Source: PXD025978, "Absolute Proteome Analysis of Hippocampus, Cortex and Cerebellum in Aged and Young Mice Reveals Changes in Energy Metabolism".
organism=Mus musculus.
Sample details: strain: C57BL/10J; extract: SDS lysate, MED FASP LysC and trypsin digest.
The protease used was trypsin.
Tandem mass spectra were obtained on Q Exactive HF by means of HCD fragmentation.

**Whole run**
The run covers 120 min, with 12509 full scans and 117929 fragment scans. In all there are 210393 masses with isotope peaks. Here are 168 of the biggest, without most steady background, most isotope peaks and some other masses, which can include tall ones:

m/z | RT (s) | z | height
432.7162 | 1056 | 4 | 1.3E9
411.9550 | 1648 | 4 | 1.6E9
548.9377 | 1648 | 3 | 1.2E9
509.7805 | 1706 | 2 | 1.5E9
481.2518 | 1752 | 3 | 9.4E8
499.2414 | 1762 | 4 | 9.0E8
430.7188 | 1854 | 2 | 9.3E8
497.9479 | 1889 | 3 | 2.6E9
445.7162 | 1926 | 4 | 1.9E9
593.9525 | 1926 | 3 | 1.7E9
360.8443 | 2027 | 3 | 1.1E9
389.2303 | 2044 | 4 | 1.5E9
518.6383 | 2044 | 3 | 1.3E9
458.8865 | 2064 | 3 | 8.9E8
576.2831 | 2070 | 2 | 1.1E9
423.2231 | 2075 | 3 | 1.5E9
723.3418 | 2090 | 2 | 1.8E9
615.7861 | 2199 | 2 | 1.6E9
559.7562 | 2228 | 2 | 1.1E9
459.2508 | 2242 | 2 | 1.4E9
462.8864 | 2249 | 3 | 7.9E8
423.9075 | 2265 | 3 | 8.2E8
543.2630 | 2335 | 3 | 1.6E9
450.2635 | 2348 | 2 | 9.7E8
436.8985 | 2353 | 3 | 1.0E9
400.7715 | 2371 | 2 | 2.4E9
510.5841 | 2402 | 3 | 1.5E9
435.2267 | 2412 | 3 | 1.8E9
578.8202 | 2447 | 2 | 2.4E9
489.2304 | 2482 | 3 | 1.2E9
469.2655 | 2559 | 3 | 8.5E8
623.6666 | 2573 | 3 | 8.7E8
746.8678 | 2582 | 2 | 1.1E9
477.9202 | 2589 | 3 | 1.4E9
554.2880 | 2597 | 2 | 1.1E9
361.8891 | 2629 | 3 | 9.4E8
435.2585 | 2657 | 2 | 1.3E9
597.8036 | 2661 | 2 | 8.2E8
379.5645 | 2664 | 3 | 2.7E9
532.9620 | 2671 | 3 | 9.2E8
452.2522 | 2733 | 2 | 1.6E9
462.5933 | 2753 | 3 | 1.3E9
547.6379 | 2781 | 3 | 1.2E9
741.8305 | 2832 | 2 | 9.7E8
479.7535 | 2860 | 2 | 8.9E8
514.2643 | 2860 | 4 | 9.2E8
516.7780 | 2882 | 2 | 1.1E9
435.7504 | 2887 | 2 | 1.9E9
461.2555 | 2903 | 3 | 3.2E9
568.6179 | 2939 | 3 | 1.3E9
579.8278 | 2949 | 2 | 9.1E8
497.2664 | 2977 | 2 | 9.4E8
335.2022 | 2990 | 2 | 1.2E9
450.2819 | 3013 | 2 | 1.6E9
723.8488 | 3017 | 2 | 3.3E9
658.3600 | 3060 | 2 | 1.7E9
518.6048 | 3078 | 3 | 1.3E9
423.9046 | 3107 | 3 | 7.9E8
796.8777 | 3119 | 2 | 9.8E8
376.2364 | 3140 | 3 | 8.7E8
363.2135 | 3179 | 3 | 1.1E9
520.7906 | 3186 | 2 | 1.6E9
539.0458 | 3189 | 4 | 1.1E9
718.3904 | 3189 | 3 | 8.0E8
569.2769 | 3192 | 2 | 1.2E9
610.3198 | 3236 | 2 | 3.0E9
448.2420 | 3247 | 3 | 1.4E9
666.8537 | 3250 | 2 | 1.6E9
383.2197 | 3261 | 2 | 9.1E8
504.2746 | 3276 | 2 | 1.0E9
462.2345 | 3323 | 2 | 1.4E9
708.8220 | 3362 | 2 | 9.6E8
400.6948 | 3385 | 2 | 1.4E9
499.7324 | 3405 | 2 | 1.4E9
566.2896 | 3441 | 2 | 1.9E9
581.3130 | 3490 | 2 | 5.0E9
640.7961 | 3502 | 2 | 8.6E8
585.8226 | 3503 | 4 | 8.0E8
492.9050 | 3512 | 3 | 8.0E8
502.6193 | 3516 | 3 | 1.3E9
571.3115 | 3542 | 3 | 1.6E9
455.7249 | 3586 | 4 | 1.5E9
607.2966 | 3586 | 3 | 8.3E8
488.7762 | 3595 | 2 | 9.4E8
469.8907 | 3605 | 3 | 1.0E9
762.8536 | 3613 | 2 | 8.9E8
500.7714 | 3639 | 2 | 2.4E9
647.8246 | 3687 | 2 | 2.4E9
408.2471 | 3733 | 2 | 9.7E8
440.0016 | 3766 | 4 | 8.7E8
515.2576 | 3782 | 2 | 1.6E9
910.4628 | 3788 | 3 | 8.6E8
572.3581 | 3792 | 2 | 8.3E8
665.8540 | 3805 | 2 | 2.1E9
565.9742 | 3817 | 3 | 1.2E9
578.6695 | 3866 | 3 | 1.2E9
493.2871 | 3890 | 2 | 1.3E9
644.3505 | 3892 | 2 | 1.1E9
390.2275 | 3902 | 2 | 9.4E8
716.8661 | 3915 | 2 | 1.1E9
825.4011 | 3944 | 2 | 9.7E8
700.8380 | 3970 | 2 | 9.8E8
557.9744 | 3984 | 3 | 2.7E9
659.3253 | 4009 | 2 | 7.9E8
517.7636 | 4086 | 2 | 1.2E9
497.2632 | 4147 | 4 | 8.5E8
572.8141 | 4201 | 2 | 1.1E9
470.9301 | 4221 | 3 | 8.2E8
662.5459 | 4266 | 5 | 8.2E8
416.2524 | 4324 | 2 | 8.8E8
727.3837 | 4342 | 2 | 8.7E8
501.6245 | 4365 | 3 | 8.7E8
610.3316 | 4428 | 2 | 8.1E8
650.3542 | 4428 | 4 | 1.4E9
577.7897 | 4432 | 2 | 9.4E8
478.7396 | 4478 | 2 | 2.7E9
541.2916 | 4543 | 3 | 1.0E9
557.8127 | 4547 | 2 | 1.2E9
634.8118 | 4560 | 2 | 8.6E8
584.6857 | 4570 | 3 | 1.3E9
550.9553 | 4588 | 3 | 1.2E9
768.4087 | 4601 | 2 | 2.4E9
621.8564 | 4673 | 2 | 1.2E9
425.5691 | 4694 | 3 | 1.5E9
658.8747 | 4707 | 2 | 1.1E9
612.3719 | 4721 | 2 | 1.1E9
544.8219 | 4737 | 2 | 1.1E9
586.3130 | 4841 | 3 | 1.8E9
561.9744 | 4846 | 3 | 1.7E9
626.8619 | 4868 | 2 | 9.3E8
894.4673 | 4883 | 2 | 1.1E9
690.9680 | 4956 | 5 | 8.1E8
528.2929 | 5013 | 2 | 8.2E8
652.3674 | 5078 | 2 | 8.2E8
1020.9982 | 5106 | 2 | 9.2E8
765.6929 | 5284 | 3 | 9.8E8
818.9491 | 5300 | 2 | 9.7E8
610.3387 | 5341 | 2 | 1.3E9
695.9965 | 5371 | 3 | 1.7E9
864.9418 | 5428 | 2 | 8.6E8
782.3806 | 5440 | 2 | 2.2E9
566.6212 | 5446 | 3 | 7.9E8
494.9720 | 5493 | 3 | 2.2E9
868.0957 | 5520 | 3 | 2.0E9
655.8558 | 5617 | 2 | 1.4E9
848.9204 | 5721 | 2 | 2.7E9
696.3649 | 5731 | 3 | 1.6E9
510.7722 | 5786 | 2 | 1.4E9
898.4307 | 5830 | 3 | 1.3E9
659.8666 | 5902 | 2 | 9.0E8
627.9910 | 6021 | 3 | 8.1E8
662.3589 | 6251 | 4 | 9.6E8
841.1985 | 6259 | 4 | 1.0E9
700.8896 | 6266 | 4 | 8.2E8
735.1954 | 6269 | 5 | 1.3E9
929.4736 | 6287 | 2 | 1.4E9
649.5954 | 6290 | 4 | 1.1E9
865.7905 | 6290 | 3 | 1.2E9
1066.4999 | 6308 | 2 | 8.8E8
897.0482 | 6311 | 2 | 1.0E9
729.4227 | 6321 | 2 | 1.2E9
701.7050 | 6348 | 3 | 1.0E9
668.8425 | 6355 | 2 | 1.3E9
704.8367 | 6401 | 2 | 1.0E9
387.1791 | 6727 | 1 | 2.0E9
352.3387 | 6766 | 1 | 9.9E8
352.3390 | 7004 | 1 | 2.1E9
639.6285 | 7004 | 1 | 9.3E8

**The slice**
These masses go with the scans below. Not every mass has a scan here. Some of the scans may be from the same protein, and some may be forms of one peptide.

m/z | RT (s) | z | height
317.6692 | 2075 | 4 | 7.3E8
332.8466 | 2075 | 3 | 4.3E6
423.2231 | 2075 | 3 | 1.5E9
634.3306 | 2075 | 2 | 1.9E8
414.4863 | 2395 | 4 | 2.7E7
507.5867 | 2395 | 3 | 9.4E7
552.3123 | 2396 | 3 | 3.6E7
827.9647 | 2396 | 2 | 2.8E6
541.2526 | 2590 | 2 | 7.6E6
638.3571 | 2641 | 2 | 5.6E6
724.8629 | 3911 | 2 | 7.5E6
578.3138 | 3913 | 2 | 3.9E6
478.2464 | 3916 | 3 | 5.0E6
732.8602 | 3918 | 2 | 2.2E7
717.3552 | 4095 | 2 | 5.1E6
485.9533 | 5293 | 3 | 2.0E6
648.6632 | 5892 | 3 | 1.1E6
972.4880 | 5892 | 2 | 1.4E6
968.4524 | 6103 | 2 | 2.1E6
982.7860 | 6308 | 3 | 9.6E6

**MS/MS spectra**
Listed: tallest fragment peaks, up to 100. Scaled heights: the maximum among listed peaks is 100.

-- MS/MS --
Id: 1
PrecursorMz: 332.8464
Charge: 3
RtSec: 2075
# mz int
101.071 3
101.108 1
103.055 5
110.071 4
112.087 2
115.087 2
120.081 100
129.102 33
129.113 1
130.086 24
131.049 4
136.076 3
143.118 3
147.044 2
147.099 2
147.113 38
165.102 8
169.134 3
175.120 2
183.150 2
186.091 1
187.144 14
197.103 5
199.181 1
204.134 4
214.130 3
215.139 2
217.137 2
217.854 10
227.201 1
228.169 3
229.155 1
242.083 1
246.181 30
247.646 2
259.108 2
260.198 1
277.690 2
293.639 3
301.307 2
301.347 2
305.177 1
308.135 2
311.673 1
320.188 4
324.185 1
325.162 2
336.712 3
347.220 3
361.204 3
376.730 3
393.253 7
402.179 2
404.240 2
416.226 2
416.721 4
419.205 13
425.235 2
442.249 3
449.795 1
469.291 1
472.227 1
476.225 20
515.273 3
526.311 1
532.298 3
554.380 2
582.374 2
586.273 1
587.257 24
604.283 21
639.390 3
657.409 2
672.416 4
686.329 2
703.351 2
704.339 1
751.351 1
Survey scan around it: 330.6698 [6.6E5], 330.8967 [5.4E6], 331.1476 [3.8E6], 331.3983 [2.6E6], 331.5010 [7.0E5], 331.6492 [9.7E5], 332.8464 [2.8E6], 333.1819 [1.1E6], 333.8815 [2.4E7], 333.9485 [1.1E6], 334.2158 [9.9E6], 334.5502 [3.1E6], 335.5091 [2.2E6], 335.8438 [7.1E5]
What each peak is:
- 147.113: y1 +K
- 246.181: y2 +V
- 361.204: y3 +D
- 425.235: y7 2+
- 751.351: b6
- 129.102: y1-H2O
- 130.086: y1-NH3
- 228.169: y2-H2O
- 229.155: y2-NH3
- 416.226: y7-H2O 2+
- 416.721: y7-NH3 2+
- 259.108: b2-NH3
- 472.227: b4-NH3
- 214.130: int(GR)
- 419.205: int(RFD)
- 476.225: int(GRFD)
- 101.071: imm(Q)
- 101.108: imm(K)
- 112.087: imm(R-NH3)
- 120.081: imm(F)
- 129.113: imm(R)
Suggested sequence: FQGRFDVK
Probability: 0.90
Protein: Sodium/potassium-transporting ATPase subunit beta-1 (Atp1b1, P14094)

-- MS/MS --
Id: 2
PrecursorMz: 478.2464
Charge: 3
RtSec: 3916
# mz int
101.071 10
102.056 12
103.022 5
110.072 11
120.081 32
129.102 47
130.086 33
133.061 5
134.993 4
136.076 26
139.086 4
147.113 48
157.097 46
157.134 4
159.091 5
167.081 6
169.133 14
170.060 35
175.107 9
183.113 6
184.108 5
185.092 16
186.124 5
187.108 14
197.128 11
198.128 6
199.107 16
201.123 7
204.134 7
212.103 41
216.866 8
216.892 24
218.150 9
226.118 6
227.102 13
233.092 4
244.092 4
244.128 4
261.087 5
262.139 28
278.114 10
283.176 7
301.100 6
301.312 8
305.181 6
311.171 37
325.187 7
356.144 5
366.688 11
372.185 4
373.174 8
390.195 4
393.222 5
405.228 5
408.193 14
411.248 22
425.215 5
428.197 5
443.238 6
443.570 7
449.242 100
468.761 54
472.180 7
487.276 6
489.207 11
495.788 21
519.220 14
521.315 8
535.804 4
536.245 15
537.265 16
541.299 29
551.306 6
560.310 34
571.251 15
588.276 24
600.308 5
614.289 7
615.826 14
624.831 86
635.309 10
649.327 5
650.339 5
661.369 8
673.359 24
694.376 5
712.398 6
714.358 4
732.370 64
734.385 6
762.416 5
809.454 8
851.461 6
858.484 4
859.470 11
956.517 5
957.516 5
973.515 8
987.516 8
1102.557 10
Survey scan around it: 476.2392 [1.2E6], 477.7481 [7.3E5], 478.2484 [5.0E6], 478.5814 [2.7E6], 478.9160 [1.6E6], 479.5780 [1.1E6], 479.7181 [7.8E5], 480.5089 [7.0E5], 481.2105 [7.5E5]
What each peak is:
- 147.113: y1 +K
- 204.134: y2 +G
- 305.181: y3 +T
- 408.193: y4 +C
- 536.245: y5 +Q
- 635.309: y6 +V
- 732.370: y7 +P
- 366.688: y7 2+
- 278.114: b2 +YN
- 489.207: b4 +PN
- 588.276: b5 +V
- 129.102: y1-H2O
- 130.086: y1-NH3
- 186.124: y2-H2O
- 187.108: y2-NH3
- 519.220: y5-NH3
- 714.358: y7-H2O
- 261.087: b2-NH3
- 472.180: b4-NH3
- 571.251: b5-NH3
- 311.171: int(PNV)
- 325.187: int(PVQ)
- 425.215: int(NPNV)
- 428.197: int(PVQC)
- 101.071: imm(Q)
- 136.076: imm(Y)
Suggested sequence: YNPNVLPVQCTGK
Probability: 0.99
Protein: Sodium/potassium-transporting ATPase subunit beta-1 (Atp1b1, P14094)

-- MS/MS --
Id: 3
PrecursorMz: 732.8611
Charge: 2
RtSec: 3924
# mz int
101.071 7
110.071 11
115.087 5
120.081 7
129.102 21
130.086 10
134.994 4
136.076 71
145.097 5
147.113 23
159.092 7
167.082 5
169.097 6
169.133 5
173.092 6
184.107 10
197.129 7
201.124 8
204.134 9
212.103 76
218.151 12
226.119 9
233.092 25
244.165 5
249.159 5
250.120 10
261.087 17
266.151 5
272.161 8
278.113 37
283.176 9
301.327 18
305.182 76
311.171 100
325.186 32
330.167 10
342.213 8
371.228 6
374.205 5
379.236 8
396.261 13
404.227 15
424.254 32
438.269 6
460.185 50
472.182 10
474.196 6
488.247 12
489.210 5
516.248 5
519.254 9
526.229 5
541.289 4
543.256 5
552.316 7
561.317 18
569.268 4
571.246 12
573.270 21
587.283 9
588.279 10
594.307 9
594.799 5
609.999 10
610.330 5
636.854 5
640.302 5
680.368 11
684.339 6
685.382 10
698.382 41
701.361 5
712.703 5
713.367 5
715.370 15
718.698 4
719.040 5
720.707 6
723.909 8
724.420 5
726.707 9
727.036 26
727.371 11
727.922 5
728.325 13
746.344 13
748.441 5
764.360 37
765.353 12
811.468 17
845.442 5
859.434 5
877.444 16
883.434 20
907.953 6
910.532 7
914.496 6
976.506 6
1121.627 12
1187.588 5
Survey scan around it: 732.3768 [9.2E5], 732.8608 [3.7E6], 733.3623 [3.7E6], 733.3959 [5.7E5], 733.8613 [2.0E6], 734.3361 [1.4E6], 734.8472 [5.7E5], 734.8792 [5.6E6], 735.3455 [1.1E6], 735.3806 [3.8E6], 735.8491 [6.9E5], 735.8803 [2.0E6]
Compared with scan 2, this peptide measures about 31.99 Da heavier. Shared peaks include that scan's b2, b4, b5, y1, y2 and y3. Moved by the same mass: scan 2's y7 to 764.360.
What each peak is:
- 147.113: y1 +K
- 204.134: y2 +G
- 305.182: y3 +T
- 764.360: y7
- 877.444: y8 +L
- 976.506: y9 +V
- 594.307: y11 2+ +PN
- 278.113: b2 +YN
- 489.210: b4 +PN
- 588.279: b5 +V
- 701.361: b6 +L
- 129.102: y1-H2O
- 130.086: y1-NH3
- 746.344: y7-H2O
- 859.434: y8-H2O
- 261.087: b2-NH3
- 472.182: b4-NH3
- 571.246: b5-NH3
- 684.339: b6-NH3
- 250.120: a2
- 311.171: int(PNV)
- 325.186: int(PVQ)
- 424.254: int(PNVL)
- 438.269: int(LPVQ)
- 460.185: int(PVQC(diox))
- 101.071: imm(Q)
- 136.076: imm(Y)
Suggested sequence: YNPNVLPVQC(diox)TGK
Probability: 0.85
Protein: Sodium/potassium-transporting ATPase subunit beta-1 (Atp1b1, P14094)

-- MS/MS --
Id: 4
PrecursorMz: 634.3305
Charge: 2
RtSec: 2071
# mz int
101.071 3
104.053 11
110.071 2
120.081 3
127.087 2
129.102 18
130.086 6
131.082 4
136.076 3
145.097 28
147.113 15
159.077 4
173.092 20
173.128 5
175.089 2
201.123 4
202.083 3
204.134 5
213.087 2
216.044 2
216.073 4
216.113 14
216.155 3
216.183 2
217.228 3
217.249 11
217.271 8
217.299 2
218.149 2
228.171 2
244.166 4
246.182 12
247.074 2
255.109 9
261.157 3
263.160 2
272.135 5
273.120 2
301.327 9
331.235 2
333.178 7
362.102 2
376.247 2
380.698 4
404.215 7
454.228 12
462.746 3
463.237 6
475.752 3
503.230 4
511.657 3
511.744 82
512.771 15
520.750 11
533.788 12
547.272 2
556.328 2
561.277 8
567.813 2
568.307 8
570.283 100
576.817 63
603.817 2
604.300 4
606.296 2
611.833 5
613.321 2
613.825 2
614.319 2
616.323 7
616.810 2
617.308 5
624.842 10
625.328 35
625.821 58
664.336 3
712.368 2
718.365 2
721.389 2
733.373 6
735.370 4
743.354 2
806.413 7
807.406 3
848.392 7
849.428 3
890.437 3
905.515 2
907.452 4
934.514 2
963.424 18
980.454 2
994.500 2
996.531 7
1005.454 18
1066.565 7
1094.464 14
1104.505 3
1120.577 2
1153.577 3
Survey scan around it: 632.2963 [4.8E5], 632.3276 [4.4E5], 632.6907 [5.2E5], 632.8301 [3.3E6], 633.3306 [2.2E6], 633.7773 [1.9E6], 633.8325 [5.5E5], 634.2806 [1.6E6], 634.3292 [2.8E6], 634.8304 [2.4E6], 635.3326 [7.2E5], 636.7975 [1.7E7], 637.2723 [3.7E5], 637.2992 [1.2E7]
What each peak is:
- 147.113: y1 +K
- 246.182: y2 +V
- 996.531: y8
- 576.817: y9 2+ +R
- 272.135: b2 +DR
- 380.698: b6 2+
- 907.452: b7 +F
- 454.228: b7 2+
- 511.744: b8 2+ +D
- 561.277: b9 2+ +V
- 129.102: y1-H2O
- 130.086: y1-NH3
- 228.171: y2-H2O
- 567.813: y9-H2O 2+
- 568.307: y9-NH3 2+
- 255.109: b2-NH3
- 743.354: b6-NH3
- 890.437: b7-NH3
- 1005.454: b8-NH3
- 503.230: b8-NH3 2+
- 625.328: parent-H2O 2+
- 625.821: parent-NH3 2+
- 101.071: imm(Q)
- 120.081: imm(F)
Suggested sequence: DRFQGRFDVK
Probability: 0.99
Protein: Sodium/potassium-transporting ATPase subunit beta-1 (Atp1b1, P14094)

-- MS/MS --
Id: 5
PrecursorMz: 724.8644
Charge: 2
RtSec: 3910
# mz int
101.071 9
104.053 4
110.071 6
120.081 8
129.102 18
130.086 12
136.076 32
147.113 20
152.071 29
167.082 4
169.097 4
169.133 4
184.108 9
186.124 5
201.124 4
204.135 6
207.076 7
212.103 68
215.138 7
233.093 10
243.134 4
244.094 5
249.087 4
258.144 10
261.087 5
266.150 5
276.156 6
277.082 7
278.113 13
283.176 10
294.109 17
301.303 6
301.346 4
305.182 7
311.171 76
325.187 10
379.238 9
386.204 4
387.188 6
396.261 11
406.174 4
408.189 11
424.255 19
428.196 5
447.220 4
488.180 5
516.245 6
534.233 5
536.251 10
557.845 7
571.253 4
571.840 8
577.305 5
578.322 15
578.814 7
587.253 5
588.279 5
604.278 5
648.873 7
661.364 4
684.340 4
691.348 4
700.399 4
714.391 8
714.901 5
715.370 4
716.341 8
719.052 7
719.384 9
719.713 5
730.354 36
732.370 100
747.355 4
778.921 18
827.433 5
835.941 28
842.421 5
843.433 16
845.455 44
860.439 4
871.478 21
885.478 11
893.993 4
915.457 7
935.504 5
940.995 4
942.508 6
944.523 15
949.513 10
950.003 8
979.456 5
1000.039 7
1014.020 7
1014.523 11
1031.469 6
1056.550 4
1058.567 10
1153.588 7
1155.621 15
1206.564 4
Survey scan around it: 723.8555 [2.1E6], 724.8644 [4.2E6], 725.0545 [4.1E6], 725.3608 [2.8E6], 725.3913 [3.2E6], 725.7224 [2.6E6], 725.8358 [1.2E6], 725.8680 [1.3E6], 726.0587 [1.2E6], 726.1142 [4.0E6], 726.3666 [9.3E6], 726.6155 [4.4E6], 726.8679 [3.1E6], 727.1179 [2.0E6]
What each peak is: no ion series assigned
Suggested sequence: unknown

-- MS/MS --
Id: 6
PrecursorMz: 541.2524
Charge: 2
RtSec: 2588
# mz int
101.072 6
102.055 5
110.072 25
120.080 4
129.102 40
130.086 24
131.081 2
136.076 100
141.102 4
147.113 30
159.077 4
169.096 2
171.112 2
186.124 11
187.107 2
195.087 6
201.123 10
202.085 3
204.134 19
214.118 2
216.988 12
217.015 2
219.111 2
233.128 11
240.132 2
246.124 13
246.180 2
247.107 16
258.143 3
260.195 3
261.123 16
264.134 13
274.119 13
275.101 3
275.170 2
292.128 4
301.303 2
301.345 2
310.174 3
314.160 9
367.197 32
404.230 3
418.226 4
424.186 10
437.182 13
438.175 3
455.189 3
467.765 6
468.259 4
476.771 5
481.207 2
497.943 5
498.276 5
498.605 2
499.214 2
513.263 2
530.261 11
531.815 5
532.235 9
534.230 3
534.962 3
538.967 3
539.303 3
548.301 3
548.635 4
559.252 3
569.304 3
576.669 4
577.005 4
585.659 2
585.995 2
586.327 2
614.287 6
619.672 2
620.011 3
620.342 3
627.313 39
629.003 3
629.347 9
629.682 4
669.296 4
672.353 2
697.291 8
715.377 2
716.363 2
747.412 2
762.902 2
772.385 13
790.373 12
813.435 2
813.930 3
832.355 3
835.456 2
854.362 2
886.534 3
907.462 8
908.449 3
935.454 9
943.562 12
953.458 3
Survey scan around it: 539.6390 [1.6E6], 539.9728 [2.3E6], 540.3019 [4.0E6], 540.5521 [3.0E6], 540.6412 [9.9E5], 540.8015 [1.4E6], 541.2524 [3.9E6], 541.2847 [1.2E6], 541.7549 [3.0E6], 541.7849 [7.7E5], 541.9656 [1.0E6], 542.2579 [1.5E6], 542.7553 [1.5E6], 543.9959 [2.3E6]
What each peak is:
- 147.113: y1 +K
- 204.134: y2 +G
- 367.197: y3 +Y
- 530.261: y4 +Y
- 627.313: y5 +P
- 314.160: y5 2+
- 790.373: y6 +Y
- 292.128: b2 +QY
- 455.189: b3 +Y
- 129.102: y1-H2O
- 130.086: y1-NH3
- 186.124: y2-H2O
- 187.107: y2-NH3
- 274.119: b2-H2O
- 275.101: b2-NH3
- 437.182: b3-H2O
- 534.230: b4-H2O
- 697.291: b5-H2O
- 101.072: a1
- 264.134: a2
- 233.128: int(YP-CO)
- 261.123: int(YP)
- 424.186: int(YYP)
- 481.207: int(PYYG)
- 136.076: imm(Y)
Suggested sequence: QYYPYYGK
Probability: 0.99
Protein: Sodium/potassium-transporting ATPase subunit beta-1 (Atp1b1, P14094)

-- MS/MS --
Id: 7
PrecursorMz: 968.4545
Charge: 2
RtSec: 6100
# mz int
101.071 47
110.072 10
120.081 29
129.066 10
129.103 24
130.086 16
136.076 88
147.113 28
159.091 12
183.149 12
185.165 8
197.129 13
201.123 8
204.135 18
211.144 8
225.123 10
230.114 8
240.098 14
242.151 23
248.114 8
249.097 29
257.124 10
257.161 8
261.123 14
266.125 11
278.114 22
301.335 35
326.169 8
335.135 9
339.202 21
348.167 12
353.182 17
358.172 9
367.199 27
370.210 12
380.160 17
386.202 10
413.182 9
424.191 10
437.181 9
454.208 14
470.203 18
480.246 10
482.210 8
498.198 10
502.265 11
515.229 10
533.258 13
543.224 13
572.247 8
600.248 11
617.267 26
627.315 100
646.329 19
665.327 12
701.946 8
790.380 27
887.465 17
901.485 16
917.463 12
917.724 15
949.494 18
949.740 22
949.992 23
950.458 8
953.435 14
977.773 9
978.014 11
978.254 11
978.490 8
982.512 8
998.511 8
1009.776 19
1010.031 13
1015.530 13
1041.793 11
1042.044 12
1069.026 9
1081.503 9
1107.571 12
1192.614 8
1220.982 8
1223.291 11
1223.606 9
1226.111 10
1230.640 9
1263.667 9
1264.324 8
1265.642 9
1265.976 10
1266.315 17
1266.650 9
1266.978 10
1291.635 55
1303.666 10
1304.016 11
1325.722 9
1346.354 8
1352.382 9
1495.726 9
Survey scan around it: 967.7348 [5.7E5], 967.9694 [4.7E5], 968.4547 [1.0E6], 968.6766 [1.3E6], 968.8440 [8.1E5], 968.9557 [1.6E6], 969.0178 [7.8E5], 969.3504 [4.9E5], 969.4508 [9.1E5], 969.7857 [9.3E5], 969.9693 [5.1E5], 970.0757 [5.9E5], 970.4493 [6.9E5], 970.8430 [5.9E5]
Compared with scan 6, the neutral mass is about 854.40 Da heavier. The peaks in common include that scan's y1, y2, y3, y5 and y6.
What each peak is:
- 147.113: y1 +K
- 204.135: y2 +G
- 367.199: y3 +Y
- 627.315: y5 +PY
- 790.380: y6 +Y
- 953.435: y7 +Y
- 1081.503: y8 +Q
- 1291.635: y10 +PL
- 646.329: y10 2+
- 1495.726: y12 +GF
- 278.114: b3 +GGY
- 498.198: b5 +YG
- 129.103: y1-H2O
- 130.086: y1-NH3
- 470.203: a5
- 339.202: int(PLQ)
- 424.191: int(YYP)
- 502.265: int(PLQY)
- 665.327: int(PLQYY)
- 101.071: imm(Q)
- 120.081: imm(F)
- 136.076: imm(Y)
Suggested sequence: GGYYGFPLQYYPYYGK
Probability: 0.99
Protein: Sodium/potassium-transporting ATPase subunit beta-1 (Atp1b1, P14094)

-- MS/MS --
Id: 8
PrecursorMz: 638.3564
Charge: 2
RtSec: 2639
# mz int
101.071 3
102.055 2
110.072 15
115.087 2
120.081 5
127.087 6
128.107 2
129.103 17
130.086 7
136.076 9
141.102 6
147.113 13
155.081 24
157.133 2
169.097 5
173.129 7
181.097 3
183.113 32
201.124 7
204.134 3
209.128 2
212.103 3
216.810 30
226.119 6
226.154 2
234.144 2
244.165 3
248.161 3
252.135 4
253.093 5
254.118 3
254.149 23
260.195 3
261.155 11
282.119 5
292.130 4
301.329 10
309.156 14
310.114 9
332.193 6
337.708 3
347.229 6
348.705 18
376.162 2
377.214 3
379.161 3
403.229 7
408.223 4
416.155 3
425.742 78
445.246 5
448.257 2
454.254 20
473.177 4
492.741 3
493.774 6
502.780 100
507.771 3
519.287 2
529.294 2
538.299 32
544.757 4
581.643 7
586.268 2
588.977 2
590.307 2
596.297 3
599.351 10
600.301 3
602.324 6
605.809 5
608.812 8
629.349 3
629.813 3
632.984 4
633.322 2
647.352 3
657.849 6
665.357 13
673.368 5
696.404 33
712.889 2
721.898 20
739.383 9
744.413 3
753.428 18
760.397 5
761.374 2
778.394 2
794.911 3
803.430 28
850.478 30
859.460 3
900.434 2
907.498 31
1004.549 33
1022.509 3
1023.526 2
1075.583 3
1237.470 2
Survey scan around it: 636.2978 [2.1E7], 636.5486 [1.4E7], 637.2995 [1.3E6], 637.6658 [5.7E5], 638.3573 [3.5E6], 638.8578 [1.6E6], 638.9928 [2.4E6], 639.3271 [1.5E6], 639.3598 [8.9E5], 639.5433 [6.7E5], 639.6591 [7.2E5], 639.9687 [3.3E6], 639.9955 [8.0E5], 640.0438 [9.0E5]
What each peak is:
- 147.113: y1 +K
- 204.134: y2 +G
- 261.155: y3 +G
- 332.193: y4 +A
- 403.229: y5 +A
- 599.351: y7 +PV
- 696.404: y8 +P
- 348.705: y8 2+
- 753.428: y9 +G
- 377.214: y9 2+
- 850.478: y10 +P
- 425.742: y10 2+
- 907.498: y11 +G
- 454.254: y11 2+
- 1004.549: y12 +P
- 502.780: y12 2+
- 1075.583: y13 +A
- 538.299: y13 2+
- 201.124: b2 +VT
- 129.103: y1-H2O
- 130.086: y1-NH3
- 183.113: b2-H2O
- 254.149: b3-H2O
- 408.223: b5-H2O
- 173.129: a2
- 244.165: a3
- 629.349: parent-H2O 2+
- 127.087: int(PG-CO)
- 141.102: int(AP-CO)
- 155.081: int(PG)
- 169.097: int(AP)
- 212.103: int(GPG)
- 226.119: int(APG)
- 252.135: int(PGP)
- 309.156: int(PGPG)
- 448.257: int(PGPPV)
Suggested sequence: VTAPGPGPPVAAGGK
Probability: 0.99
Protein: ubiquitinyl hydrolase 1 (Usp31, E9Q6Y8)

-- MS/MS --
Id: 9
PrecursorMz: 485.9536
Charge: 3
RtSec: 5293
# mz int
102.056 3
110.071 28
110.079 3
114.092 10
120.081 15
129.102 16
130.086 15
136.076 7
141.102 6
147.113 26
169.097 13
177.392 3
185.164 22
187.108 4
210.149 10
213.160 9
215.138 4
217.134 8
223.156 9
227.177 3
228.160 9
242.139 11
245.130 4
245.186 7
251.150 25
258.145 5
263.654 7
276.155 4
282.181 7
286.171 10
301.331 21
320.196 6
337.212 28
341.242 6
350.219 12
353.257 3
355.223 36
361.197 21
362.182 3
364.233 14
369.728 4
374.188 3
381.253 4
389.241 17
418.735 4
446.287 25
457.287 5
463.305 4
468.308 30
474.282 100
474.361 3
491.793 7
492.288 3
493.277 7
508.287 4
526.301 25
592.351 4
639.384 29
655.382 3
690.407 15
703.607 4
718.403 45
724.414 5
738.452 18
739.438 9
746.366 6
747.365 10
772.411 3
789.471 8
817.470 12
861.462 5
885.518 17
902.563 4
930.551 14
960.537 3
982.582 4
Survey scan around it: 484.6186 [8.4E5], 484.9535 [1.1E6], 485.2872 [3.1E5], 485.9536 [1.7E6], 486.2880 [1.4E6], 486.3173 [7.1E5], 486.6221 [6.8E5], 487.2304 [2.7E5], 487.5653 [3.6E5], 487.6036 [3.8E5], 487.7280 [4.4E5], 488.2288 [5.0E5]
What each peak is:
- 147.113: y1 +K
- 276.155: y2 +E
- 389.241: y3 +L
- 526.301: y4 +H
- 263.654: y4 2+
- 639.384: y5 +L
- 320.196: y5 2+
- 738.452: y6 +V
- 369.728: y6 2+
- 885.518: y7 +F
- 982.582: y8 +P
- 491.793: y8 2+
- 361.197: b3 +RFG
- 474.282: b4 +L
- 286.171: b5 2+ +P
- 718.403: b6 +F
- 817.470: b7 +V
- 930.551: b8 +L
- 655.382: b11 2+ +HLE
- 129.102: y1-H2O
- 130.086: y1-NH3
- 258.145: y2-H2O
- 508.287: y4-H2O
- 446.287: a4
- 690.407: a6
- 902.563: a8
- 185.164: int(VL-CO)
- 213.160: int(VL)
- 217.134: int(PF-CO)
- 223.156: int(LH-CO)
- 245.130: int(PF)
- 251.150: int(LH)
- 350.219: int(VLH)
- 364.233: int(LHL)
- 463.305: int(VLHL)
- 493.277: int(LHLE)
- 102.056: imm(E)
- 110.071: imm(H)
- 120.081: imm(F)
Suggested sequence: RFGLPFVLHLEK
Probability: 0.99
Protein: ubiquitinyl hydrolase 1 (Usp31, E9Q6Y8)

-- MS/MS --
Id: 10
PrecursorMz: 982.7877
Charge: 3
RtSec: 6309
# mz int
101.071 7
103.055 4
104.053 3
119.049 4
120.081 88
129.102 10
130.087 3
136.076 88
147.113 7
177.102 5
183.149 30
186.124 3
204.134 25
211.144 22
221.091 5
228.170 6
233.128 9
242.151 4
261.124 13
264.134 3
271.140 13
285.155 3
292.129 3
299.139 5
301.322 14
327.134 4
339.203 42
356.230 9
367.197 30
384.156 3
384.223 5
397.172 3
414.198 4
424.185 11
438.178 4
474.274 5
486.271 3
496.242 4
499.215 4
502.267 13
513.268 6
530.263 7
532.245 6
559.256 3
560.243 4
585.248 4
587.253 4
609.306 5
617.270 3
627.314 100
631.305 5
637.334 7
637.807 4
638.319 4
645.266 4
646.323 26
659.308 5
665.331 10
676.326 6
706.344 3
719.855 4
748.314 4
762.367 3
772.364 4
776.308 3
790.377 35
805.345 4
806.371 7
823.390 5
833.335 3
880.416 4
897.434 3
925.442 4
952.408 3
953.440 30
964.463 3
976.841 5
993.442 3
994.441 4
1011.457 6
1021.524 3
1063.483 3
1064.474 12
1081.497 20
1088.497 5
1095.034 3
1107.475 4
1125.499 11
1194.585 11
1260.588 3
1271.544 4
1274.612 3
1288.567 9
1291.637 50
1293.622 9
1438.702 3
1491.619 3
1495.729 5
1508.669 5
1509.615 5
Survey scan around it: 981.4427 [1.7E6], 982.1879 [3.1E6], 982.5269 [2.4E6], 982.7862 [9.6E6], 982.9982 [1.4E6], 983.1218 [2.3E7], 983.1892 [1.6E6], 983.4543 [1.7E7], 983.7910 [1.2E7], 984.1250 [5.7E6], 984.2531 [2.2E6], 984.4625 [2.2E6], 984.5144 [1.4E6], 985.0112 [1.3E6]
Compared with scan 7, this peptide measures about 1010.45 Da heavier. Recurring here: that scan's y3, y5, y6, y7, y8, y10, y10 2+ and y12. Shifted by that mass: scan 7's b3 to 1288.567 (b12 here), b5 to 1508.669 (b14 here).
What each peak is:
- 147.113: y1 +K
- 204.134: y2 +G
- 367.197: y3 +Y
- 530.263: y4 +Y
- 627.314: y5 +P
- 790.377: y6 +Y
- 953.440: y7 +Y
- 1081.497: y8 +Q
- 1194.585: y9 +L
- 1291.637: y10 +P
- 646.323: y10 2+
- 1438.702: y11 +F
- 719.855: y11 2+
- 1495.729: y12 +G
- 271.140: b3 +VGN
- 384.223: b4 +I
- 513.268: b5 +E
- 676.326: b6 +Y
- 823.390: b7 +F
- 880.416: b8 +G
- 1011.457: b9 +M
- 1125.499: b11 +GG
- 1288.567: b12 +Y
- 1508.669: b14 +YG
- 130.087: y1-NH3
- 186.124: y2-H2O
- 1064.474: y8-NH3
- 1274.612: y10-NH3
- 637.807: y10-NH3 2+
- 496.242: b5-NH3
- 659.308: b6-NH3
- 806.371: b7-NH3
- 993.442: b9-H2O
- 994.441: b9-NH3
- 1271.544: b12-NH3
- 1491.619: b14-NH3
- 129.102: a2
- 356.230: a4
- 183.149: int(PL-CO)
- 211.144: int(PL)
- 221.091: int(GY)
- 233.128: int(YP-CO)
- 242.151: int(LQ)
- 261.124: int(YP)
- 264.134: int(QY-CO)
- 285.155: int(GNI)
- 292.129: int(QY)
- 299.139: int(YY-CO)
- 327.134: int(YY)
- 339.203: int(PLQ)
- 384.156: int(GYY)
- 414.198: int(GNIE)
- 424.185: int(YYP)
- 486.271: int(FPLQ)
- 502.267: int(PLQY)
- 587.253: int(YYPY)
- 665.331: int(PLQYY)
- 101.071: imm(Q)
- 104.053: imm(M)
- 120.081: imm(F)
- 136.076: imm(Y)
Suggested sequence: VGNIEYFGMGGYYGFPLQYYPYYGK
Probability: 0.99
Protein: Sodium/potassium-transporting ATPase subunit beta-1 (Atp1b1, P14094)

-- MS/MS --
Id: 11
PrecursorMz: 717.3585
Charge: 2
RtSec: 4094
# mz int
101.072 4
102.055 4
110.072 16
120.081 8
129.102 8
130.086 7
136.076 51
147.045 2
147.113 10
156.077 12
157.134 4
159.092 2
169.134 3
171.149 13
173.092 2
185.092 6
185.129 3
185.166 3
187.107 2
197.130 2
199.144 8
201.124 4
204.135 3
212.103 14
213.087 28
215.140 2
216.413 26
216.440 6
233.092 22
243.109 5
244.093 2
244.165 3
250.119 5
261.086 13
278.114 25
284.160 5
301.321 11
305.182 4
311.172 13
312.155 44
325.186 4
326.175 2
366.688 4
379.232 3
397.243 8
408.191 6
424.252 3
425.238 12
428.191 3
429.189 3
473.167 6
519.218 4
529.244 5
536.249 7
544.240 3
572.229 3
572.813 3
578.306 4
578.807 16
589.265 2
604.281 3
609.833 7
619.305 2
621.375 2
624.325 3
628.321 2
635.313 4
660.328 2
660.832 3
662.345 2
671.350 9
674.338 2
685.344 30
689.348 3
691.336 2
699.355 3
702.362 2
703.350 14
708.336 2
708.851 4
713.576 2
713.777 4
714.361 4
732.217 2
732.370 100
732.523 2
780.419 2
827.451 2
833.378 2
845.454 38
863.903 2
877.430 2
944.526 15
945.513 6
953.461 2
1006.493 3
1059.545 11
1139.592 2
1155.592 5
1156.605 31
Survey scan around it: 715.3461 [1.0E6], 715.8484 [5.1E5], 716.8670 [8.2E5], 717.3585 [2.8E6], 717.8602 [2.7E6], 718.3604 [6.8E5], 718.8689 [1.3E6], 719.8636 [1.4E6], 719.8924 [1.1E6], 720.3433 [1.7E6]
Compared with scan 2, the neutral mass is about 0.99 Da heavier. Recurring here: scan 2's y1, y2, y3, y4, y5, y6, y7 and y7 2+. Shifted by that mass: scan 2's b5 to 589.265.
What each peak is:
- 147.113: y1 +K
- 204.135: y2 +G
- 305.182: y3 +T
- 408.191: y4 +C
- 536.249: y5 +Q
- 635.313: y6 +V
- 732.370: y7 +P
- 366.688: y7 2+
- 845.454: y8 +L
- 944.526: y9 +V
- 1059.545: y10 +N(deam)
- 1156.605: y11 +P
- 578.807: y11 2+
- 278.114: b2 +YN
- 589.265: b5 +PN(deam)V
- 129.102: y1-H2O
- 130.086: y1-NH3
- 187.107: y2-NH3
- 519.218: y5-NH3
- 714.361: y7-H2O
- 827.451: y8-H2O
- 261.086: b2-NH3
- 473.167: b4-NH3
- 572.229: b5-NH3
- 250.119: a2
- 708.851: parent-NH3 2+
- 169.134: int(PV-CO)
- 185.092: int(PN(deam)-CO)
- 197.130: int(PV)
- 212.103: int(NP)
- 213.087: int(PN(deam))
- 312.155: int(PN(deam)V)
- 325.186: int(PVQ)
- 425.238: int(PN(deam)VL)
- 529.244: int(PVQCT)
- 101.072: imm(Q)
- 136.076: imm(Y)
Suggested sequence: YNPN(deam)VLPVQCTGK
Probability: 0.98
Protein: Sodium/potassium-transporting ATPase subunit beta-1 (Atp1b1, P14094)

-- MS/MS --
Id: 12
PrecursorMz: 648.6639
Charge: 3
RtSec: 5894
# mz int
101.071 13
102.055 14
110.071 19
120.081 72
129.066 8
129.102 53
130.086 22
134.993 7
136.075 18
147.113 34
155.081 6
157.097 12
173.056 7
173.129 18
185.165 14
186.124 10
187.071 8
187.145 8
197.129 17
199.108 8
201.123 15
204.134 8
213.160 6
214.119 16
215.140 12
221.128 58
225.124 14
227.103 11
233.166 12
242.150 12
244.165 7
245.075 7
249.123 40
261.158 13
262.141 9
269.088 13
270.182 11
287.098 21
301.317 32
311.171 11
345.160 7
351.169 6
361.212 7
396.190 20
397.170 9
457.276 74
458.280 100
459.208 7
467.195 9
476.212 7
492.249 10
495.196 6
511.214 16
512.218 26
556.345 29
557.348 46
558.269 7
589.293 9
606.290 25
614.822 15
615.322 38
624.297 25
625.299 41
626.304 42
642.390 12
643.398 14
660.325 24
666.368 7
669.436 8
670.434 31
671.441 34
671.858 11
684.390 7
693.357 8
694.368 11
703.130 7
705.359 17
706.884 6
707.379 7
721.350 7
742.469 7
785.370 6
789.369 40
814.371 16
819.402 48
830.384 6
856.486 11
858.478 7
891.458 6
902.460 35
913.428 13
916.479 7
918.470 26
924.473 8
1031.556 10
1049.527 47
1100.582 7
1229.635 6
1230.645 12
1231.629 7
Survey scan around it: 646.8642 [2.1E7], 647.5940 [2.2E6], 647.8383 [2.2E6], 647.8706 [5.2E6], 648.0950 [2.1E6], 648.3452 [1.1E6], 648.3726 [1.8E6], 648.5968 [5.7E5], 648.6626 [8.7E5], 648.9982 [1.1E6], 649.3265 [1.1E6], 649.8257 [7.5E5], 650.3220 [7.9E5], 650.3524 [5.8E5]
What each peak is:
- 147.113: y1 +K
- 262.141: y2 +D
- 361.212: y3 +V
- 492.249: y4 +M
- 606.290: y5 +N
- 705.359: y6 +V
- 819.402: y7 +N
- 918.470: y8 +V
- 1031.556: y9 +L
- 157.097: b2 +GV
- 270.182: b3 +L
- 913.428: b9
- 130.086: y1-NH3
- 614.822: y11-NH3 2+
- 129.102: a2
- 101.071: imm(Q)
- 102.055: imm(E)
Suggested sequence: GVLQDGEDVLVNVNMVDK
Probability: 0.99
Protein: U4/U6.U5 tri-snRNP-associated protein 1 (Sart1, Q9Z315)

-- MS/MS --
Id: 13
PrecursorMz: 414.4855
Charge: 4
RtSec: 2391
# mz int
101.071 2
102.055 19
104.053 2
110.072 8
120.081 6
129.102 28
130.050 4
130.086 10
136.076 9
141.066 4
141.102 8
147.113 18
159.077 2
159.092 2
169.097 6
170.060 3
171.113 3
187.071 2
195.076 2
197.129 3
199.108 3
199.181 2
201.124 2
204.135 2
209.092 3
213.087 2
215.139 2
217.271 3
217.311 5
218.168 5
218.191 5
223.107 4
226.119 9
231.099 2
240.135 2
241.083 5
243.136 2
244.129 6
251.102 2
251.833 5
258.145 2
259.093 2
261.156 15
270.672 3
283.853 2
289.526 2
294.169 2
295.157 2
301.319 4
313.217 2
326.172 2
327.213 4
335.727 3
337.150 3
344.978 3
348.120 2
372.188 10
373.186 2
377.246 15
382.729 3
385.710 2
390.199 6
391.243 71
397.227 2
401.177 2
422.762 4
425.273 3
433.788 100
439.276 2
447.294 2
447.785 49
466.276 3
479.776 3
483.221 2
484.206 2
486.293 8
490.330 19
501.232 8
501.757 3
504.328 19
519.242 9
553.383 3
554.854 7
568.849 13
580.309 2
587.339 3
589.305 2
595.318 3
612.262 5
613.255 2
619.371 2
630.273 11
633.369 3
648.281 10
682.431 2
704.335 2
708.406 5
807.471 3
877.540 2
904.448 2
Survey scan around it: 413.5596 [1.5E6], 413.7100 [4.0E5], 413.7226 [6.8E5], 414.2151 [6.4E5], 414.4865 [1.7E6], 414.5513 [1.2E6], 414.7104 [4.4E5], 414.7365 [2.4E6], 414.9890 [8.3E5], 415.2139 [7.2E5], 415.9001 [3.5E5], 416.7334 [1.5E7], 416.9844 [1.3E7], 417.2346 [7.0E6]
What each peak is:
- 147.113: y1 +K
- 261.156: y2 +N
- 390.199: y3 +E
- 519.242: y4 +E
- 648.281: y5 +E
- 501.757: y8 2+ +QLL
- 270.672: b4 2+
- 327.213: b5 2+ +L
- 391.243: b6 2+ +Q
- 447.785: b7 2+ +L
- 504.328: b8 2+ +L
- 568.849: b9 2+ +E
- 633.369: b10 2+ +E
- 129.102: y1-H2O
- 130.086: y1-NH3
- 244.129: y2-NH3
- 372.188: y3-H2O
- 501.232: y4-H2O
- 630.273: y5-H2O
- 382.729: b6-NH3 2+
- 877.540: b7-NH3
- 439.276: b7-NH3 2+
- 101.071: imm(Q)
- 102.055: imm(E)
Suggested sequence: LNRRLQLLEEENK
Probability: 0.99
Protein: Mitochondrial fission factor (Mff, Q6PCP5)

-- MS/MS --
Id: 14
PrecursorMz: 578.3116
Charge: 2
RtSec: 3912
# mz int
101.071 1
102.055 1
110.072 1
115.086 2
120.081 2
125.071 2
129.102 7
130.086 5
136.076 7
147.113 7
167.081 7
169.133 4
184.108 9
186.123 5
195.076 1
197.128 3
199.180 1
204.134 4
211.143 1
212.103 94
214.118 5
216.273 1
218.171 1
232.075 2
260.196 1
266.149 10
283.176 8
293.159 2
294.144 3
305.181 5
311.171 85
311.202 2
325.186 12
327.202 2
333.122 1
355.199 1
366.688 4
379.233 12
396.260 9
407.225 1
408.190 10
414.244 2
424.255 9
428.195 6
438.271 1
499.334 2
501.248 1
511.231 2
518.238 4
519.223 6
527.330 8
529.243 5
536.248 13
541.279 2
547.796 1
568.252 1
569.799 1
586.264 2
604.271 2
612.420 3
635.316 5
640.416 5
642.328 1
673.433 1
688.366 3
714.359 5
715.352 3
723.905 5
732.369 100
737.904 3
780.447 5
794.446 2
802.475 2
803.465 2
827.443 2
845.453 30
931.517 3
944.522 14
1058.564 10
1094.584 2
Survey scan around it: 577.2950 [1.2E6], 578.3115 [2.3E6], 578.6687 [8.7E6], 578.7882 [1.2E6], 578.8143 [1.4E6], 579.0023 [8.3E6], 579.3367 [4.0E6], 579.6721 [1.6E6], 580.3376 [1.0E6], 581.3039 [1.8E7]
Compared with scan 2, the neutral mass is about 277.11 Da lighter. The peaks in common include scan 2's y1, y2, y3, y4, y5, y6, y7 and y7 2+. Shifted by that mass: that scan's b4 to 212.103 (b2 here), b5 to 311.171 (b3 here).
What each peak is:
- 147.113: y1 +K
- 204.134: y2 +G
- 305.181: y3 +T
- 408.190: y4 +C
- 536.248: y5 +Q
- 635.316: y6 +V
- 732.369: y7 +P
- 366.688: y7 2+
- 845.453: y8 +L
- 944.522: y9 +V
- 1058.564: y10 +N
- 212.103: b2 +PN
- 311.171: b3 +V
- 424.255: b4 +L
- 129.102: y1-H2O
- 130.086: y1-NH3
- 186.123: y2-H2O
- 518.238: y5-H2O
- 519.223: y5-NH3
- 714.359: y7-H2O
- 827.443: y8-H2O
- 195.076: b2-NH3
- 293.159: b3-H2O
- 294.144: b3-NH3
- 407.225: b4-NH3
- 184.108: a2
- 283.176: a3
- 396.260: a4
- 569.799: parent-NH3 2+
- 169.133: int(PV-CO)
- 197.128: int(PV)
- 211.143: int(LP)
- 214.118: int(NV)
- 232.075: int(QC)
- 325.186: int(PVQ)
- 327.202: int(NVL)
- 333.122: int(QCT)
- 428.195: int(PVQC)
- 438.271: int(LPVQ)
- 529.243: int(PVQCT)
- 586.264: int(PVQCTG)
- 101.071: imm(Q)
Suggested sequence: PNVLPVQCTGK
Probability: 0.99
Protein: Sodium/potassium-transporting ATPase subunit beta-1 (Atp1b1, P14094)

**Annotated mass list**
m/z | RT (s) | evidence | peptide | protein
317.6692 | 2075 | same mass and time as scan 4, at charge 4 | DRFQGRFDVK | Atp1b1
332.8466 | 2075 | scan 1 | FQGRFDVK | Atp1b1
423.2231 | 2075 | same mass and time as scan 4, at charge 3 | DRFQGRFDVK | Atp1b1
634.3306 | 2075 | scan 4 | DRFQGRFDVK | Atp1b1
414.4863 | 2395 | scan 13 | LNRRLQLLEEENK | Mff
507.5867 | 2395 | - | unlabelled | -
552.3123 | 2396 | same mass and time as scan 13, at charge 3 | LNRRLQLLEEENK | Mff
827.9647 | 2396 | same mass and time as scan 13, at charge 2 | LNRRLQLLEEENK | Mff
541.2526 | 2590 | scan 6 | QYYPYYGK | Atp1b1
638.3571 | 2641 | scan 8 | VTAPGPGPPVAAGGK | Usp31
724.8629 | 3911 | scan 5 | unlabelled | -
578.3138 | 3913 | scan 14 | PNVLPVQCTGK | Atp1b1
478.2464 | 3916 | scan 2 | YNPNVLPVQCTGK | Atp1b1
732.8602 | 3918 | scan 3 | YNPNVLPVQC(diox)TGK | Atp1b1
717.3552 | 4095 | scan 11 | YNPN(deam)VLPVQCTGK | Atp1b1
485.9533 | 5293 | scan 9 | RFGLPFVLHLEK | Usp31
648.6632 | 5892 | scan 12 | GVLQDGEDVLVNVNMVDK | Sart1
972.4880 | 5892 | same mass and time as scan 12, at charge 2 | GVLQDGEDVLVNVNMVDK | Sart1
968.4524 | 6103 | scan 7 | GGYYGFPLQYYPYYGK | Atp1b1
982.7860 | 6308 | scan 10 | VGNIEYFGMGGYYGFPLQYYPYYGK | Atp1b1

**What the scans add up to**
- Scans 1, 2, 3, 4, 6, 7, 10, 11 and 14: 7 peptides of Sodium/potassium-transporting ATPase subunit beta-1 (Atp1b1, P14094). These scans cover residues 205-217, 225-249 and 290-299 of its 304 residues.
- Scans 8 and 9: 2 peptides of ubiquitinyl hydrolase 1 (Usp31, E9Q6Y8). These scans cover residues 4-18 and 465-476 of its 1344 residues.